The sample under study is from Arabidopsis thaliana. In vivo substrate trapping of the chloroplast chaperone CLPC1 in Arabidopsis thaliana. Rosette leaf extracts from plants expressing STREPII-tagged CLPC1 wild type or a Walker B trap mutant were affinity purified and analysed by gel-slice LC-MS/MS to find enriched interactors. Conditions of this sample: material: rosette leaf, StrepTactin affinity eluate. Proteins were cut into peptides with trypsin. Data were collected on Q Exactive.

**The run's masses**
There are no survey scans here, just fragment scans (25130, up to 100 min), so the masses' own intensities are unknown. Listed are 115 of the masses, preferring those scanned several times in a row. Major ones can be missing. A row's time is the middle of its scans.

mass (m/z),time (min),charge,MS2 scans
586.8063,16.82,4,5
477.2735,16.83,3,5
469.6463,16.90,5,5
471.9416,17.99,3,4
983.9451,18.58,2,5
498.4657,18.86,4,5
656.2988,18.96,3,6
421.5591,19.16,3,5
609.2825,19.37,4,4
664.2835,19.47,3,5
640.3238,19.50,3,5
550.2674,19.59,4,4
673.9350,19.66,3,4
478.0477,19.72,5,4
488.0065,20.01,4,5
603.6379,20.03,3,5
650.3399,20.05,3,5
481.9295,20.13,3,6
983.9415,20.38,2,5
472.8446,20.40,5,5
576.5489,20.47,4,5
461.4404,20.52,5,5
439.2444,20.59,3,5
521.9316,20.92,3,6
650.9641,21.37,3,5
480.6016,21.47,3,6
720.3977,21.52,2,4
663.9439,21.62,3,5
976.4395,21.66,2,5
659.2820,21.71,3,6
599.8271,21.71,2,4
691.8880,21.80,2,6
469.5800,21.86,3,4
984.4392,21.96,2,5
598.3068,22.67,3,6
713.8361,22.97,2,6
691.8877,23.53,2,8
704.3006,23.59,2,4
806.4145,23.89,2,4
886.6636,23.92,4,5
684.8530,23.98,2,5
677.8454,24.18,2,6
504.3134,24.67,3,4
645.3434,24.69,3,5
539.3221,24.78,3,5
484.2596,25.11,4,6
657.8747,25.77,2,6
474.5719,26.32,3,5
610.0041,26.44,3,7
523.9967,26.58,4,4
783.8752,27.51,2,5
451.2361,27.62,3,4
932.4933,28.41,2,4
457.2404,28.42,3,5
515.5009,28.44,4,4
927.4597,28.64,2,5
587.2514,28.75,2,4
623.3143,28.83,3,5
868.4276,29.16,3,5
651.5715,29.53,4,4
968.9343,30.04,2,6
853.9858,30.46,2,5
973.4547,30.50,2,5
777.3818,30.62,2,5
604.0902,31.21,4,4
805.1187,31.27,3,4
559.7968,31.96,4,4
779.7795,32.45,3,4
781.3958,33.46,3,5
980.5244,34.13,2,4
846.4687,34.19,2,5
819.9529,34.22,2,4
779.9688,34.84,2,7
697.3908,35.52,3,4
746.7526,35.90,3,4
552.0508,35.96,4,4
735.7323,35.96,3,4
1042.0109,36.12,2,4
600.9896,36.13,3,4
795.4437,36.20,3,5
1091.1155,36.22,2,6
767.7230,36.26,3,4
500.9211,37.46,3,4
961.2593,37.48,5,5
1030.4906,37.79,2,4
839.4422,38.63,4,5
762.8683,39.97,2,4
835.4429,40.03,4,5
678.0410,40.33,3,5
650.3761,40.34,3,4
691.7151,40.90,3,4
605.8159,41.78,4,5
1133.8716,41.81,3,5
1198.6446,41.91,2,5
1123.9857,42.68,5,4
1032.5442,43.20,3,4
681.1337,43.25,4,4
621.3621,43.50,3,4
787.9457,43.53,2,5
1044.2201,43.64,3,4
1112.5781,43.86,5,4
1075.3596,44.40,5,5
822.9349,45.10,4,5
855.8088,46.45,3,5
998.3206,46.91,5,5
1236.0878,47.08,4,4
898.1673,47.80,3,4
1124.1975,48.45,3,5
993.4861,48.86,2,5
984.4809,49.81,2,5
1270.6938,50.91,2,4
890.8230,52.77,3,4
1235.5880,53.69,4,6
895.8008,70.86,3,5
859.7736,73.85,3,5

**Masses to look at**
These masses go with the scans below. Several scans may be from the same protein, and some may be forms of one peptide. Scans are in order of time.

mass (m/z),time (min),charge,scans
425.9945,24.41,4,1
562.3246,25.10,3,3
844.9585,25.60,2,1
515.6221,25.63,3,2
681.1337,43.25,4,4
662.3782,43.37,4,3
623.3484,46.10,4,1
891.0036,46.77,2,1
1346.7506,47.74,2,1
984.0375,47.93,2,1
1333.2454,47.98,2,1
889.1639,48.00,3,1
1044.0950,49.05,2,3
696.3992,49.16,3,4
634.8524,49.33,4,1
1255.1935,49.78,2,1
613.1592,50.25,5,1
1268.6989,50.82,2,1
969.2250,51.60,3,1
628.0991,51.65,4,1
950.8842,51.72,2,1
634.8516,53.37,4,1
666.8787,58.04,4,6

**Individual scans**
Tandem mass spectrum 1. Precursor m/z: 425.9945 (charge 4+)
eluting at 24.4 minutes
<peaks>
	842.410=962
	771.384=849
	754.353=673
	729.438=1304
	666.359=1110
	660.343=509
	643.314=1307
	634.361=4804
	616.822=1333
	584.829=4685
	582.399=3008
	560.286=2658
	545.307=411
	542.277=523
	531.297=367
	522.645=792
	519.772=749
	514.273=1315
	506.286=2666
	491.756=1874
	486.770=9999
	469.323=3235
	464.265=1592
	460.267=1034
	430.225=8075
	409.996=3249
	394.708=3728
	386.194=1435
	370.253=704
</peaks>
Top hit: [Carbamidomethyl]-AIKVIM[Oxidation]LAQEEARR 0.45 or AIK[Carbamidomethyl]VIM[Oxidation]LAQEEARR 0.45
Positional isomers that this scan does not fully resolve.
Protein: Chaperone protein ClpC1, chloroplastic (CLPC1, Q9FI56)
Ions assigned (top candidate):
m/z 386.19: y6-17^2
m/z 394.71: y6^2
m/z 410.00: parent-64^4
m/z 430.23: y7^2
m/z 486.77: y8^2
m/z 514.27: y4-17
m/z 531.30: y4
m/z 560.29: y9^2
m/z 582.40: b5
m/z 584.83: y10-64^2
m/z 616.82: y10^2
m/z 634.36: y11-64^2
m/z 643.31: y5-17
m/z 660.34: y5
m/z 666.36: y11^2
m/z 729.44: b6
m/z 771.38: y6-17
m/z 842.41: y7-17

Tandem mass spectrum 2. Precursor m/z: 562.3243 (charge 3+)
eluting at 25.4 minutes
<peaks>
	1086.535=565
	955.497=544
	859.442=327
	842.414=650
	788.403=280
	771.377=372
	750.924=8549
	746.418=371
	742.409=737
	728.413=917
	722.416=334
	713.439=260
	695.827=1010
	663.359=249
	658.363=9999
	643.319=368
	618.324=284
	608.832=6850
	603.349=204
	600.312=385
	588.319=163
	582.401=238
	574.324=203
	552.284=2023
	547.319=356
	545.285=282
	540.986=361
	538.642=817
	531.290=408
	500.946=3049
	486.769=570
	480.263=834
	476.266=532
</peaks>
Top hit: AIK[Carbamidomethyl]VIMLAQEEARR 0.70
Protein: Chaperone protein ClpC1, chloroplastic (CLPC1, Q9FI56), if the peptide is right
Ions assigned:
m/z 486.77: y8^2
m/z 538.64: y13^3
m/z 552.28: y9^2
m/z 582.40: b5
m/z 600.31: y10-17^2
m/z 608.83: y10^2
m/z 643.32: y5-17
m/z 658.36: y11^2
m/z 713.44: b6
m/z 742.41: y12-17^2
m/z 750.92: y12^2
m/z 771.38: y6-17
m/z 788.40: y6
m/z 842.41: y7-17
m/z 859.44: y7
m/z 955.50: y8-17
m/z 1086.54: y9-17

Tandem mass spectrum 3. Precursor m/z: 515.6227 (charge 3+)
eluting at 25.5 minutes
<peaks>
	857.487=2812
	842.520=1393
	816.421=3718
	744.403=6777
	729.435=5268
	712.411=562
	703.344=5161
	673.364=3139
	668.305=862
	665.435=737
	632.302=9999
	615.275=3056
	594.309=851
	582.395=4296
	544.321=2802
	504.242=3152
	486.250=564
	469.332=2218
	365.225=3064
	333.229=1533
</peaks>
Top hit: AIK[Carbamidomethyl]VIM[Oxidation]LAQEEAR 0.25 or [Carbamidomethyl]-AIKVIM[Oxidation]LAQEEAR 0.15
Positional isomers that this scan does not fully resolve.
Protein: Chaperone protein ClpC1, chloroplastic (CLPC1, Q9FI56), if the peptide is right
Ions assigned (top candidate):
m/z 365.23: b6^2
m/z 504.24: y4
m/z 582.40: b5
m/z 615.28: y5-17
m/z 632.30: y5
m/z 665.44: b6-64
m/z 703.34: y6
m/z 712.41: b6-17
m/z 729.44: b6
m/z 816.42: y7
m/z 842.52: b7

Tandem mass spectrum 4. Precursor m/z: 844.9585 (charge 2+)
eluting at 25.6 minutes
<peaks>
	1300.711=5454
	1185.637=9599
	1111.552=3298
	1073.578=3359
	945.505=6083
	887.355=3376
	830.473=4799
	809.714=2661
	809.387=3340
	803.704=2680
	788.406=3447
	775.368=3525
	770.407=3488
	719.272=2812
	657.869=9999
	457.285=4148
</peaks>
Top hit: SMGINLKDARVEVEK 0.90
Protein: Chaperone protein ClpC1, chloroplastic (CLPC1, Q9FI56)
Ions assigned:
m/z 830.47: y7
m/z 945.51: y8
m/z 1073.58: y9
m/z 1185.64: b11
m/z 1300.71: y11

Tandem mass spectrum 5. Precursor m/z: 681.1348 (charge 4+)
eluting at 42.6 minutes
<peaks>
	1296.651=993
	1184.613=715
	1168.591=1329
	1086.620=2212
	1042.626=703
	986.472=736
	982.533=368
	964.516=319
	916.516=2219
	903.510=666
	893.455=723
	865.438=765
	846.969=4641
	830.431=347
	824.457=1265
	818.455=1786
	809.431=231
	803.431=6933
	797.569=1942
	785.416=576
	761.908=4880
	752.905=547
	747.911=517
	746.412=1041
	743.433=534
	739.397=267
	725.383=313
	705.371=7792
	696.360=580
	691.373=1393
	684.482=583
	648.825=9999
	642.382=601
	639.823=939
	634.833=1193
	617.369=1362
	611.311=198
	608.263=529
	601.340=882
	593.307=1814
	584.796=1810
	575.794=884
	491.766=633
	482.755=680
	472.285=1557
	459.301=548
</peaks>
Top hit: RLGHNFVGTE[Carbamidomethyl]QILLGLIGEGTGIAAK 0.90
Protein: Chaperone protein ClpC1, chloroplastic (CLPC1, Q9FI56) (or a close relative)
Ions assigned:
m/z 459.30: y5
m/z 482.76: b9-18^2
m/z 491.77: b9^2
m/z 575.79: b10-18^2
m/z 584.80: b10^2
m/z 617.37: y7
m/z 639.82: b11-18^2
m/z 648.83: b11^2
m/z 696.36: b12-18^2
m/z 705.37: b12^2
m/z 725.38: b6
m/z 746.41: y8
m/z 752.91: b13-18^2
m/z 761.91: b13^2
m/z 785.42: y9-18
m/z 803.43: y9
m/z 818.46: b14^2
m/z 824.46: b7
m/z 846.97: b15^2
m/z 903.51: b16^2
m/z 916.52: y10
m/z 964.52: b9-18
m/z 982.53: b9
m/z 1086.62: y12
m/z 1168.59: b10
m/z 1296.65: b11

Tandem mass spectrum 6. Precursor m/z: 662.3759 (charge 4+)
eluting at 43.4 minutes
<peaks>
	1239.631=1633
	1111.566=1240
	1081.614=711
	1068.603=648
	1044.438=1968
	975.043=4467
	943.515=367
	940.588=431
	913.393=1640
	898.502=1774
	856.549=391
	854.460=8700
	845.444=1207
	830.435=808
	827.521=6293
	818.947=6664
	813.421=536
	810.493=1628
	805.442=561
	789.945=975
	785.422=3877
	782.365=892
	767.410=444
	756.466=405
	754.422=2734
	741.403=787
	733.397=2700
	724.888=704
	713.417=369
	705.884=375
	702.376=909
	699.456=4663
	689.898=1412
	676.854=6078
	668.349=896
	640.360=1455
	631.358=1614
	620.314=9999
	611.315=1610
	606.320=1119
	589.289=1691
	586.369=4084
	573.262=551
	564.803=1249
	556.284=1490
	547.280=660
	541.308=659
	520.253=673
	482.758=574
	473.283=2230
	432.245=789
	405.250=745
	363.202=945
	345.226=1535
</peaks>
Top hit: RLGHNFVGTEQILLGLIGE[Dehydrated]GTGIAAK 0.20 or RLGHNFVGTEQILLGLIGEGT[Dehydrated]GIAAK 0.15
Positional isomers that this scan does not fully resolve.
Protein: Chaperone protein ClpC1, chloroplastic (CLPC1, Q9FI56) (or a close relative), if the peptide is right
Ions assigned (top candidate):
m/z 363.20: b6^2
m/z 482.76: b9-18^2
m/z 547.28: b10-18^2
m/z 556.28: b10^2
m/z 611.32: b11-18^2
m/z 620.31: b11^2
m/z 640.36: b18^3
m/z 668.35: b12-17^2
m/z 676.85: b12^2
m/z 724.89: b13-17^2
m/z 733.40: b13^2
m/z 767.41: y9-18
m/z 785.42: y9
m/z 789.95: b14^2
m/z 898.50: y10
m/z 1068.60: y12
m/z 1111.57: b10
m/z 1239.63: b11

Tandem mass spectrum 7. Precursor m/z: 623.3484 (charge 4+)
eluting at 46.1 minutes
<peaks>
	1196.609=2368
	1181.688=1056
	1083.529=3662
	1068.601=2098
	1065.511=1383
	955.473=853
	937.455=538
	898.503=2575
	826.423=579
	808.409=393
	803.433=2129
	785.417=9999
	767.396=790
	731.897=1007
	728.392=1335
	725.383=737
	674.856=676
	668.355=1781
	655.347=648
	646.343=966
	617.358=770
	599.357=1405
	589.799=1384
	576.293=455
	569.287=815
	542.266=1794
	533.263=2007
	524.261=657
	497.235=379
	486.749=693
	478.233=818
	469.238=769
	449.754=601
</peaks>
Top hit: not identified

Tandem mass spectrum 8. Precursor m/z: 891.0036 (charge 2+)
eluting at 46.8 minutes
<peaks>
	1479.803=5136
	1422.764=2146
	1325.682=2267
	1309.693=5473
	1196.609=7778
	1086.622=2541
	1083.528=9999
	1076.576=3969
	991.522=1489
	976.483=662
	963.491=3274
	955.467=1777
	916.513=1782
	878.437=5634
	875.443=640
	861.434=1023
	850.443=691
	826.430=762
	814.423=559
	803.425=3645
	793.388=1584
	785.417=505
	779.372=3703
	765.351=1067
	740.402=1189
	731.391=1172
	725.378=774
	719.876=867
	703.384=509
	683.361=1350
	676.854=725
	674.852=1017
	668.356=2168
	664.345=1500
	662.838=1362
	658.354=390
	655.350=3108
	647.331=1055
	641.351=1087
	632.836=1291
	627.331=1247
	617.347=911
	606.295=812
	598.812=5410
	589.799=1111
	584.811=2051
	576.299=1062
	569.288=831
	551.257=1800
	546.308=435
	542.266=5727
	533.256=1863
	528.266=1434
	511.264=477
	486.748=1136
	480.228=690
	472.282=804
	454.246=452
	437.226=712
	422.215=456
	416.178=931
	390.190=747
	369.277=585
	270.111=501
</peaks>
Top hit: LGHNFVGTEQILLGLIG 0.99
Protein: Chaperone protein ClpC1, chloroplastic (CLPC1, Q9FI56) (or a close relative)
Ions assigned:
m/z 416.18: internal GTEQ
m/z 422.22: b4
m/z 533.26: b10-18^2
m/z 542.27: b10^2
m/z 569.29: b5
m/z 589.80: b11-18^2
m/z 598.81: b11^2
m/z 655.35: b12^2
m/z 668.36: b6
m/z 703.38: b13-17^2
m/z 725.38: b7
m/z 731.39: b14-18^2
m/z 740.40: b14^2
m/z 826.43: b8
m/z 955.47: b9
m/z 1083.53: b10
m/z 1196.61: b11
m/z 1309.69: b12
m/z 1422.76: b13
m/z 1479.80: b14

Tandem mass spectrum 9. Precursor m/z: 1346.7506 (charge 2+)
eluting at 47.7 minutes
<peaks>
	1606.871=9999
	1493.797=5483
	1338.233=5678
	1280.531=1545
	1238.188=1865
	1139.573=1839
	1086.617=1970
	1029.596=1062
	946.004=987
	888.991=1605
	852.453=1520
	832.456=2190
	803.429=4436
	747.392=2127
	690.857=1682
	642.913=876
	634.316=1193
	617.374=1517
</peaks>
Top hit: [Formyl]-RLGHNFVGTEQILLGLIGEGTGIAAK 0.30
Protein: Chaperone protein ClpC1, chloroplastic (CLPC1, Q9FI56) (or a close relative), if the peptide is right
Ions assigned:
m/z 617.37: y7
m/z 747.39: b13^2
m/z 803.43: y9
m/z 832.46: b15^2
m/z 852.45: b7
m/z 888.99: b16^2
m/z 1029.60: y11
m/z 1086.62: y12
m/z 1139.57: b10
m/z 1238.19: b24^2
m/z 1338.23: parent-17^2
m/z 1493.80: b13
m/z 1606.87: b14

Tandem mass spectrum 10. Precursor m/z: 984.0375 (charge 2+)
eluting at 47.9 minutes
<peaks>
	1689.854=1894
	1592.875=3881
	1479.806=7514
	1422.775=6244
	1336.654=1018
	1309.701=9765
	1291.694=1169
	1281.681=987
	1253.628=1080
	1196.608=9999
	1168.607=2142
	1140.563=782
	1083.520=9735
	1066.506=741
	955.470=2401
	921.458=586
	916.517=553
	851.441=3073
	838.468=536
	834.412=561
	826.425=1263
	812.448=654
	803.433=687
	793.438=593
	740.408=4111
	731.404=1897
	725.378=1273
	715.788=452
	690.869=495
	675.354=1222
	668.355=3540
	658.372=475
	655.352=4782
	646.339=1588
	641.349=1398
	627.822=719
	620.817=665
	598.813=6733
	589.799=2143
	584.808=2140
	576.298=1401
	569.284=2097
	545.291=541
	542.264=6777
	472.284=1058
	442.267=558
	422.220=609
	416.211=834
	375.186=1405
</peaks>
Relative to scan 8, the neutral mass is about 186.07 Da heavier. Recurring here: scan 8's b10^2, b11, b11^2, b12, b12^2, b13, b14 and b14^2.
Top hit: LGHNFVGTEQILLGLIGEG 0.99
Protein: Chaperone protein ClpC1, chloroplastic (CLPC1, Q9FI56) (or a close relative)
Ions assigned:
m/z 375.19: y4
m/z 422.22: b4
m/z 542.26: b10^2
m/z 545.29: y6
m/z 569.28: b5
m/z 589.80: b11-18^2
m/z 598.81: b11^2
m/z 646.34: b12-18^2
m/z 655.35: b12^2
m/z 658.37: y7
m/z 668.36: b6
m/z 725.38: b7
m/z 731.40: b14-18^2
m/z 740.41: b14^2
m/z 826.43: b8
m/z 955.47: b9
m/z 1066.51: b10-17
m/z 1083.52: b10
m/z 1196.61: b11
m/z 1281.68: y13-18
m/z 1291.69: b12-18
m/z 1309.70: b12
m/z 1422.78: b13
m/z 1479.81: b14
m/z 1592.88: b15

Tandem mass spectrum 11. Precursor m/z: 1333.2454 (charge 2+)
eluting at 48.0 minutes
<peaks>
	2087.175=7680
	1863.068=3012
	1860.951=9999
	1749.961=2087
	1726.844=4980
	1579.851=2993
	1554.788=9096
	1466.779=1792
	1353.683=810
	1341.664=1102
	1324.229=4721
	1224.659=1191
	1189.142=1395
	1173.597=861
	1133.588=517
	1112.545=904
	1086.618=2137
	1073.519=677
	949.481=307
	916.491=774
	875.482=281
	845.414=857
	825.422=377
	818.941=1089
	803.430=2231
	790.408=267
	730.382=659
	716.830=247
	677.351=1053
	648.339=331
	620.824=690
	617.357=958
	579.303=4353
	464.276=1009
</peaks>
Relative to scan 5, the neutral mass is about 56.03 Da lighter. Recurring here: that scan's y7, y9 and y12. Shifted by that mass, divided by the ion's charge: that scan's b10 to 1112.55, b15^2 to 818.94, b16^2 to 875.48.
Top hit: RLGHN[Deamidated]FVGTEQILLGLIGEGTGIAAK 0.99
Protein: Chaperone protein ClpC1, chloroplastic (CLPC1, Q9FI56) (or a close relative)
Ions assigned:
m/z 464.28: b4
m/z 579.30: b5
m/z 617.36: y7
m/z 803.43: y9
m/z 818.94: b15^2
m/z 825.42: b7
m/z 875.48: b16^2
m/z 1086.62: y12
m/z 1112.55: b10
m/z 1189.14: b23^2
m/z 1224.66: b24^2
m/z 1324.23: parent-18^2
m/z 1353.68: b12
m/z 1466.78: b13
m/z 1579.85: b14
m/z 1749.96: b16
m/z 1863.07: b17
m/z 2087.18: y21

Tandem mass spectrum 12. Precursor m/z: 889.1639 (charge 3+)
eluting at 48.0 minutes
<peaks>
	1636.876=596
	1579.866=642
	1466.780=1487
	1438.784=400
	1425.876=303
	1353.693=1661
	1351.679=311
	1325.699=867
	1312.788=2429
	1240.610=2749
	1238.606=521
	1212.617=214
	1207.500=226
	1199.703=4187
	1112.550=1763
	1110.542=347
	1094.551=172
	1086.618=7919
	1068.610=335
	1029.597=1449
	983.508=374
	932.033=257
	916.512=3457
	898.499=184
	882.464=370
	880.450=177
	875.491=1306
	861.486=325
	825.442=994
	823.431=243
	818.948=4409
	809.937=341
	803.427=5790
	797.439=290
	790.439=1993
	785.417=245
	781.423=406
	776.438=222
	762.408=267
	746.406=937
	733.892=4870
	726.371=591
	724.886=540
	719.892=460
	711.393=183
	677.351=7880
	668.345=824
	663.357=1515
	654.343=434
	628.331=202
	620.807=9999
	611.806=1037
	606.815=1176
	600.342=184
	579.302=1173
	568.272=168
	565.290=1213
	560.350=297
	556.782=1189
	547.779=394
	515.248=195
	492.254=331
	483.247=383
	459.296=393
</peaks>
The same neutral mass as scan 11, at another charge and at about the same time. Shared peaks include scan 11's b10, b12, b13, b14, b15^2, b16^2, y9 and y12.
Top hit: RLGHN[Deamidated]FVGTEQILLGLIGEGTGIAAK 0.95
Protein: Chaperone protein ClpC1, chloroplastic (CLPC1, Q9FI56) (or a close relative)
Ions assigned:
m/z 459.30: y5
m/z 483.25: b9-18^2
m/z 492.25: b9^2
m/z 547.78: b10-18^2
m/z 556.78: b10^2
m/z 579.30: b5
m/z 611.81: b11-18^2
m/z 620.81: b11^2
m/z 668.35: b12-18^2
m/z 677.35: b12^2
m/z 724.89: b13-18^2
m/z 726.37: b6
m/z 733.89: b13^2
m/z 746.41: y8
m/z 781.42: b14-18^2
m/z 785.42: y9-18
m/z 790.44: b14^2
m/z 797.44: a7
m/z 803.43: y9
m/z 809.94: b15-18^2
m/z 818.95: b15^2
m/z 825.44: b7
m/z 875.49: b16^2
m/z 882.46: b8
m/z 898.50: y10-18
m/z 916.51: y10
m/z 932.03: b17^2
m/z 983.51: b9
m/z 1029.60: y11
m/z 1068.61: y12-18
m/z 1086.62: y12
m/z 1094.55: b10-18
m/z 1112.55: b10
m/z 1199.70: y13
m/z 1212.62: a11
m/z 1240.61: b11
m/z 1312.79: y14
m/z 1325.70: a12
m/z 1353.69: b12
m/z 1425.88: y15
m/z 1438.78: a13
m/z 1466.78: b13
m/z 1579.87: b14
m/z 1636.88: b15

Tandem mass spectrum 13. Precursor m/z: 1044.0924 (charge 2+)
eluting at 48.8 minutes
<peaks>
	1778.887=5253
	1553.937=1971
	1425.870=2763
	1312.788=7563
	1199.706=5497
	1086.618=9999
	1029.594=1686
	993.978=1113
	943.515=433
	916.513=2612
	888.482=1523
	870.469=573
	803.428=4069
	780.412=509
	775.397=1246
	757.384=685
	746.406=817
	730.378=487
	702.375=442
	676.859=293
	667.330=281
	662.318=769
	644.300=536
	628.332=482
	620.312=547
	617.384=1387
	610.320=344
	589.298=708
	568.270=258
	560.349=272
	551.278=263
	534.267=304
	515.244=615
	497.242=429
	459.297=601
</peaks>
Against scan 5, this peptide measures about 634.34 Da lighter. Recurring here: scan 5's y5, y8, y9, y10 and y12. Moved by the same mass: that scan's b11 to 662.32 (b6 here).
Top hit: FVGTEQILLGLIGEGTGIAAK 0.99
Protein: Chaperone protein ClpC1, chloroplastic (CLPC1, Q9FI56) (or a close relative)
Ions assigned:
m/z 459.30: y5
m/z 560.35: y6
m/z 644.30: b6-18
m/z 662.32: b6
m/z 746.41: y8
m/z 757.38: b7-18
m/z 775.40: b7
m/z 803.43: y9
m/z 870.47: b8-18
m/z 888.48: b8
m/z 916.51: y10
m/z 1029.59: y11
m/z 1086.62: y12
m/z 1199.71: y13
m/z 1312.79: y14
m/z 1425.87: y15
m/z 1553.94: y16

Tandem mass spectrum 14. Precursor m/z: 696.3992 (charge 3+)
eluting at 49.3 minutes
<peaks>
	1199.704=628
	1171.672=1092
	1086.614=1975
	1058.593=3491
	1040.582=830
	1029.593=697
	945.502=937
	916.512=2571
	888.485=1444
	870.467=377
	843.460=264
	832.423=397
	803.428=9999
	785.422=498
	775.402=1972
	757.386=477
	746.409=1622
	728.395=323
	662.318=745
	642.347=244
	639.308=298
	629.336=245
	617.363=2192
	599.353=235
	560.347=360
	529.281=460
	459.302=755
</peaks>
Same neutral mass as scan 13, in a different charge state. Recurring here: scan 13's b8, y6, y8, y9, y10, y11, y12 and y13.
Top hit: FVGTEQILLGLIGEGTGIAAK 0.99
Protein: Chaperone protein ClpC1, chloroplastic (CLPC1, Q9FI56) (or a close relative)
Ions assigned:
m/z 560.35: y6
m/z 599.35: y7-18
m/z 617.36: y7
m/z 662.32: b6
m/z 728.40: y8-18
m/z 746.41: y8
m/z 757.39: b7-18
m/z 775.40: b7
m/z 785.42: y9-18
m/z 803.43: y9
m/z 870.47: b8-18
m/z 888.49: b8
m/z 916.51: y10
m/z 1029.59: y11
m/z 1040.58: b10-18
m/z 1058.59: b10
m/z 1086.61: y12
m/z 1171.67: b11
m/z 1199.70: y13

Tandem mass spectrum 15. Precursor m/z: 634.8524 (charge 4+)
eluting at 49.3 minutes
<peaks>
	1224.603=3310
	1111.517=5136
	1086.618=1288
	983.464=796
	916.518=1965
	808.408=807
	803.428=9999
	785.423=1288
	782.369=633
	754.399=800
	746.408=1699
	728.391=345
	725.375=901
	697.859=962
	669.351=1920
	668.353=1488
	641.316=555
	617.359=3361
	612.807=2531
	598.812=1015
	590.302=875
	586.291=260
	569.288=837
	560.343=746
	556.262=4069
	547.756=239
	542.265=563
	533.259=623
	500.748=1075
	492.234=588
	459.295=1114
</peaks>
Against scan 5, the neutral mass is about 185.13 Da lighter. Shared peaks include that scan's y5, y7, y8, y9, y10 and y12. Moved by the same mass, divided by the ion's charge: that scan's b10 to 983.46 (b9 here), b10^2 to 492.23 (b9^2 here), b11 to 1111.52 (b10 here), b11^2 to 556.26 (b10^2 here), b12^2 to 612.81 (b11^2 here).
Top hit: LGHNFVGT[Formyl]EQILLGLIGEGTGIAAK 0.85
Protein: Chaperone protein ClpC1, chloroplastic (CLPC1, Q9FI56) (or a close relative)
Ions assigned:
m/z 459.30: y5
m/z 492.23: b9^2
m/z 547.76: b10-17^2
m/z 556.26: b10^2
m/z 560.34: y6
m/z 569.29: b5
m/z 612.81: b11^2
m/z 617.36: y7
m/z 668.35: b6
m/z 669.35: b12^2
m/z 725.38: b7
m/z 728.39: y8-18
m/z 746.41: y8
m/z 754.40: b14^2
m/z 785.42: y9-18
m/z 803.43: y9
m/z 916.52: y10
m/z 983.46: b9
m/z 1086.62: y12
m/z 1111.52: b10
m/z 1224.60: b11

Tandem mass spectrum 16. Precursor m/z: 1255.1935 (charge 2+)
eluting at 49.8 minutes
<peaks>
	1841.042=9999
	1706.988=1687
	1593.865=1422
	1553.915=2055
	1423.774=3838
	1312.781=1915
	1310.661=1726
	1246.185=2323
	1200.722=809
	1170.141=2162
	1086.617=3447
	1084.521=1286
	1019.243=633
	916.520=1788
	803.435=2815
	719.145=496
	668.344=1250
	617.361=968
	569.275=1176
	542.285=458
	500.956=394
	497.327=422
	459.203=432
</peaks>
Compared with scan 12, the neutral mass is about 156.10 Da lighter. Recurring here: scan 12's y9, y10, y12 and y14. Shifted by that mass: that scan's b11 to 1084.52 (b10 here), b13 to 1310.66 (b12 here), b14 to 1423.77 (b13 here).
Top hit: LGHN[Deamidated]FVGTEQILLGLIGEGTGIAAK 0.75
Protein: Chaperone protein ClpC1, chloroplastic (CLPC1, Q9FI56) (or a close relative), if the peptide is right
Ions assigned:
m/z 617.36: y7
m/z 803.44: y9
m/z 916.52: y10
m/z 1084.52: b10
m/z 1086.62: y12
m/z 1170.14: y23^2
m/z 1246.19: parent-18^2
m/z 1310.66: b12
m/z 1312.78: y14
m/z 1423.77: b13
m/z 1553.92: y16
m/z 1593.87: b15
m/z 1841.04: y19

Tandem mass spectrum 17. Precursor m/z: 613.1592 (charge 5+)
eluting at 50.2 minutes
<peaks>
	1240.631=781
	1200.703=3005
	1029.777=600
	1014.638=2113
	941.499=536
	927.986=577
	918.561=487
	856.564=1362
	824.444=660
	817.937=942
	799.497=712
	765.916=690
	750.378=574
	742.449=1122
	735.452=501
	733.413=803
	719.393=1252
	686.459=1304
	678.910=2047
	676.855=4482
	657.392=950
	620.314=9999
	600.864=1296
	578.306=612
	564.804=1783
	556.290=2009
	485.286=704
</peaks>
Top hit: RLGHNFVGTEQILLGLIGEGTGIAAK[Carbamidomethyl]VLK 0.35
Protein: Chaperone protein ClpC1, chloroplastic (CLPC1, Q9FI56) (or a close relative), if the peptide is right
Ions assigned:
m/z 556.29: b10^2
m/z 578.31: b5
m/z 620.31: b11^2
m/z 657.39: y13^2
m/z 676.86: b12^2
m/z 686.46: y6
m/z 733.41: b13^2
m/z 742.45: y15^2
m/z 824.44: b7
m/z 856.56: y8
m/z 1014.64: y10
m/z 1200.70: y12

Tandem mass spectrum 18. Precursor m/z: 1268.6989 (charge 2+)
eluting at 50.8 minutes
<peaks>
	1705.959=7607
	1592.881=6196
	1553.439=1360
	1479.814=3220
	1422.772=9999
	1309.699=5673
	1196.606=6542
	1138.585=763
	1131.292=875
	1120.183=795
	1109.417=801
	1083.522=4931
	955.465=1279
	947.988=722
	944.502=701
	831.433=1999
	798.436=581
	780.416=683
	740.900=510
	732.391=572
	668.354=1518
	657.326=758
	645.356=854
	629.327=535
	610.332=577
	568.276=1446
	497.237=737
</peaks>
Top hit: LGHNFVGTEQILLGLIGEGT[Formyl]GIAAK 0.35
Protein: Chaperone protein ClpC1, chloroplastic (CLPC1, Q9FI56) (or a close relative), if the peptide is right
Ions assigned:
m/z 645.36: y7
m/z 668.35: b6
m/z 831.43: y9
m/z 944.50: y10
m/z 955.47: b9
m/z 1083.52: b10
m/z 1196.61: b11
m/z 1309.70: b12
m/z 1422.77: b13
m/z 1479.81: b14
m/z 1592.88: b15
m/z 1705.96: b16

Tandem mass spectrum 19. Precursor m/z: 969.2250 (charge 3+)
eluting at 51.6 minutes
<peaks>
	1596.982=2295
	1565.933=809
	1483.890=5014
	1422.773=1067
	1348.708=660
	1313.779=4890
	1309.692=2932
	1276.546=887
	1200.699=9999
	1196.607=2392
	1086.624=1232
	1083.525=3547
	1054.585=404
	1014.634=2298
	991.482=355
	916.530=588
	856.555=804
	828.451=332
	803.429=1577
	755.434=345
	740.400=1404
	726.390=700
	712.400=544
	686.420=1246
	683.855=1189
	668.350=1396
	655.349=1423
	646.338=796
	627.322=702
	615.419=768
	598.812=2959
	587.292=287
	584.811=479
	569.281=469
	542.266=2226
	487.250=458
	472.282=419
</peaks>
Top hit: LGHNFVGTEQILLGLIGEGTGIAAK[Carbamidomethyl]VLK 0.35
Protein: Chaperone protein ClpC1, chloroplastic (CLPC1, Q9FI56) (or a close relative), if the peptide is right
Ions assigned:
m/z 542.27: b10^2
m/z 569.28: b5
m/z 598.81: b11^2
m/z 615.42: y5
m/z 646.34: b12-18^2
m/z 655.35: b12^2
m/z 668.35: b6
m/z 740.40: b14^2
m/z 856.56: y8
m/z 1014.63: y10
m/z 1083.53: b10
m/z 1196.61: b11
m/z 1200.70: y12
m/z 1309.69: b12
m/z 1313.78: y13
m/z 1422.77: b13
m/z 1483.89: y15
m/z 1596.98: y16

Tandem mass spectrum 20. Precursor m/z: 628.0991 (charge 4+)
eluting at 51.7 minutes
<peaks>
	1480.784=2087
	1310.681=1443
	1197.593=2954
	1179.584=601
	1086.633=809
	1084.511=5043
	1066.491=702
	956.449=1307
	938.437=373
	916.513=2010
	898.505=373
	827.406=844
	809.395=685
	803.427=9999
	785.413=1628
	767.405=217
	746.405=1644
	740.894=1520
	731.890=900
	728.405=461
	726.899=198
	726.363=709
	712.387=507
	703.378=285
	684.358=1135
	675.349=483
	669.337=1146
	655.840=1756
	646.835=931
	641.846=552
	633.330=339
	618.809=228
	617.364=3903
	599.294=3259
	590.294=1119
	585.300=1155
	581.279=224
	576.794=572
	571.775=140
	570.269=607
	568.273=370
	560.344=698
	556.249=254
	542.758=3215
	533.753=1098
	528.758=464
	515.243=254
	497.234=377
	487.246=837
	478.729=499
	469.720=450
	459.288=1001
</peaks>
Relative to scan 12, the neutral mass is about 156.10 Da lighter. The peaks in common include scan 12's y5, y8, y9 and y10. Moved by the same mass: that scan's b6 to 570.27 (b5 here), b7 to 669.34 (b6 here), b8 to 726.36 (b7 here), b9 to 827.41 (b8 here), b10 to 956.45 (b9 here).
Top hit: LGHN[Deamidated]FVGTEQILLGLIGEGTGIAAK 0.90
Protein: Chaperone protein ClpC1, chloroplastic (CLPC1, Q9FI56) (or a close relative)
Ions assigned:
m/z 459.29: y5
m/z 469.72: b9-18^2
m/z 478.73: b9^2
m/z 533.75: b10-18^2
m/z 542.76: b10^2
m/z 560.34: y6
m/z 570.27: b5
m/z 590.29: b11-18^2
m/z 599.29: b11^2
m/z 617.36: y7
m/z 646.84: b12-18^2
m/z 655.84: b12^2
m/z 669.34: b6
m/z 703.38: b13-18^2
m/z 712.39: b13^2
m/z 726.36: b7
m/z 731.89: b14-18^2
m/z 740.89: b14^2
m/z 746.41: y8
m/z 785.41: y9-18
m/z 803.43: y9
m/z 809.40: b8-18
m/z 827.41: b8
m/z 898.51: y10-18
m/z 916.51: y10
m/z 938.44: b9-18
m/z 956.45: b9
m/z 1066.49: b10-18
m/z 1084.51: b10
m/z 1179.58: b11-18
m/z 1197.59: b11
m/z 1310.68: b12
m/z 1480.78: b14

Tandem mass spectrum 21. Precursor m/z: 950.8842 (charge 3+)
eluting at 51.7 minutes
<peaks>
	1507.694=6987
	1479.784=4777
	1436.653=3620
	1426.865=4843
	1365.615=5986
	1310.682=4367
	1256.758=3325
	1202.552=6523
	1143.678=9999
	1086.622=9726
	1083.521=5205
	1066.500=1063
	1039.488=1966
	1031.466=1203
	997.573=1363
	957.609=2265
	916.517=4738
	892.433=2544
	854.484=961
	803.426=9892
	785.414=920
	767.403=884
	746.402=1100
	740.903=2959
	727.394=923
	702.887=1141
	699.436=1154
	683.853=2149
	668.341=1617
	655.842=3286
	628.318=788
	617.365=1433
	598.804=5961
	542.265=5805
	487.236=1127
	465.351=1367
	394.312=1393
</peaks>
Top hit: LGHNFVGTEQILLGLIGEGTGIAAKVLK with an M+2 precursor 0.90
Protein: Chaperone protein ClpC1, chloroplastic (CLPC1, Q9FI56) (or a close relative)
Ions assigned:
m/z 542.27: b10^2
m/z 598.80: b11^2
m/z 702.89: b13-18^2
m/z 957.61: y10
m/z 1066.50: b10-17
m/z 1083.52: b10
m/z 1143.68: y12
m/z 1256.76: y13
m/z 1426.87: y15
m/z 1479.78: b14

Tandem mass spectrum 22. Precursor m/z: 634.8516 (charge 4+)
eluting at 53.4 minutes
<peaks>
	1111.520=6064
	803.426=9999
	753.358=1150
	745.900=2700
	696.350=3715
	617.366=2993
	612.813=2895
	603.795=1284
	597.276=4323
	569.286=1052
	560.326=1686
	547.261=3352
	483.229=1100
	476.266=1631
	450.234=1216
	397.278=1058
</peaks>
Top hit: [Formyl]-LGHNFVGTEQILLGLIGEGTGIAAK 0.35
Protein: Chaperone protein ClpC1, chloroplastic (CLPC1, Q9FI56) (or a close relative), if the peptide is right
Ions assigned:
m/z 483.23: b9-18^2
m/z 547.26: b10-18^2
m/z 569.29: a5
m/z 597.28: b5
m/z 603.80: b11-18^2
m/z 612.81: b11^2
m/z 617.37: y7
m/z 696.35: b6
m/z 745.90: b14-17^2
m/z 753.36: b7
m/z 803.43: y9
m/z 1111.52: b10

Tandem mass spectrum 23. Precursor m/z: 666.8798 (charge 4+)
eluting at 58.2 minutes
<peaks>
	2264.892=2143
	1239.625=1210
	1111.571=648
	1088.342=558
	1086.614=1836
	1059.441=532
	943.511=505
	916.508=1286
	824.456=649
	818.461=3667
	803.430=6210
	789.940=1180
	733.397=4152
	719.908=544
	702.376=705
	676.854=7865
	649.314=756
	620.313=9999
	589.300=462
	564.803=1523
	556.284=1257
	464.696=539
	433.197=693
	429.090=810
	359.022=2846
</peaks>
Relative to scan 5, this peptide measures about 57.02 Da lighter. Shared peaks include scan 5's b7, y9, y10 and y12. Moved by the same mass, divided by the ion's charge: that scan's b10 to 1111.57, b10^2 to 556.28, b11 to 1239.63, b11^2 to 620.31, b12^2 to 676.85.
Top hit: RLGHNFVGTEQILLGLIGEGTGIAAK 0.90
Protein: Chaperone protein ClpC1, chloroplastic (CLPC1, Q9FI56) (or a close relative)
Ions assigned:
m/z 556.28: b10^2
m/z 620.31: b11^2
m/z 676.85: b12^2
m/z 702.38: b20^3
m/z 733.40: b13^2
m/z 789.94: b14^2
m/z 803.43: y9
m/z 818.46: b15^2
m/z 824.46: b7
m/z 916.51: y10
m/z 1086.61: y12
m/z 1111.57: b10
m/z 1239.63: b11

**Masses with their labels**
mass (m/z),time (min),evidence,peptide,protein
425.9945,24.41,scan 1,[Carbamidomethyl]-AIKVIM[Oxidation]LAQEEARR (site uncertain),CLPC1
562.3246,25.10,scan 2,AIK[Carbamidomethyl]VIMLAQEEARR (uncertain),"CLPC1, if the peptide is right"
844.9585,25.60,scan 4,SMGINLKDARVEVEK,CLPC1
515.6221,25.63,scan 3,AIK[Carbamidomethyl]VIM[Oxidation]LAQEEAR (only a guess),"CLPC1, if the peptide is right"
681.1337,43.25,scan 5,RLGHNFVGTE[Carbamidomethyl]QILLGLIGEGTGIAAK,CLPC1 (or a close relative)
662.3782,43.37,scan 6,RLGHNFVGTEQILLGLIGE[Dehydrated]GTGIAAK (only a guess),"CLPC1 (or a close relative), if the peptide is right"
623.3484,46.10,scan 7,unknown,-
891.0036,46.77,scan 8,LGHNFVGTEQILLGLIG,CLPC1 (or a close relative)
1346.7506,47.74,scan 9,[Formyl]-RLGHNFVGTEQILLGLIGEGTGIAAK (only a guess),"CLPC1 (or a close relative), if the peptide is right"
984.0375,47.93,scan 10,LGHNFVGTEQILLGLIGEG,CLPC1 (or a close relative)
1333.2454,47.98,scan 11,RLGHN[Deamidated]FVGTEQILLGLIGEGTGIAAK,CLPC1 (or a close relative)
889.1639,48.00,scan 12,RLGHN[Deamidated]FVGTEQILLGLIGEGTGIAAK,CLPC1 (or a close relative)
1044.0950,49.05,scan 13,FVGTEQILLGLIGEGTGIAAK,CLPC1 (or a close relative)
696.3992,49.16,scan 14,FVGTEQILLGLIGEGTGIAAK,CLPC1 (or a close relative)
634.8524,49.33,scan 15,LGHNFVGT[Formyl]EQILLGLIGEGTGIAAK,CLPC1 (or a close relative)
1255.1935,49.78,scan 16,LGHN[Deamidated]FVGTEQILLGLIGEGTGIAAK (uncertain),"CLPC1 (or a close relative), if the peptide is right"
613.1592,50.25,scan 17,RLGHNFVGTEQILLGLIGEGTGIAAK[Carbamidomethyl]VLK (only a guess),"CLPC1 (or a close relative), if the peptide is right"
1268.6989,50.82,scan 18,LGHNFVGTEQILLGLIGEGT[Formyl]GIAAK (only a guess),"CLPC1 (or a close relative), if the peptide is right"
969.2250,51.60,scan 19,LGHNFVGTEQILLGLIGEGTGIAAK[Carbamidomethyl]VLK (only a guess),"CLPC1 (or a close relative), if the peptide is right"
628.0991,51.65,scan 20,LGHN[Deamidated]FVGTEQILLGLIGEGTGIAAK,CLPC1 (or a close relative)
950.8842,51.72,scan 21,LGHNFVGTEQILLGLIGEGTGIAAKVLK with an M+2 precursor,CLPC1 (or a close relative)
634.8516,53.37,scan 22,[Formyl]-LGHNFVGTEQILLGLIGEGTGIAAK (only a guess),"CLPC1 (or a close relative), if the peptide is right"
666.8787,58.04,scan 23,RLGHNFVGTEQILLGLIGEGTGIAAK,CLPC1 (or a close relative)

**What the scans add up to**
- Scans 1, 4, 5, 8, 10, 11, 12, 13, 14, 15, 20, 21 and 23: 8 peptides of Chaperone protein ClpC1, chloroplastic (CLPC1, Q9FI56). These scans cover residues 102-158 of its 929 residues. 6 of the peptides could also come from a close relative. Scans 2, 3, 6, 9, 16, 17, 18, 19 and 22 may belong here too.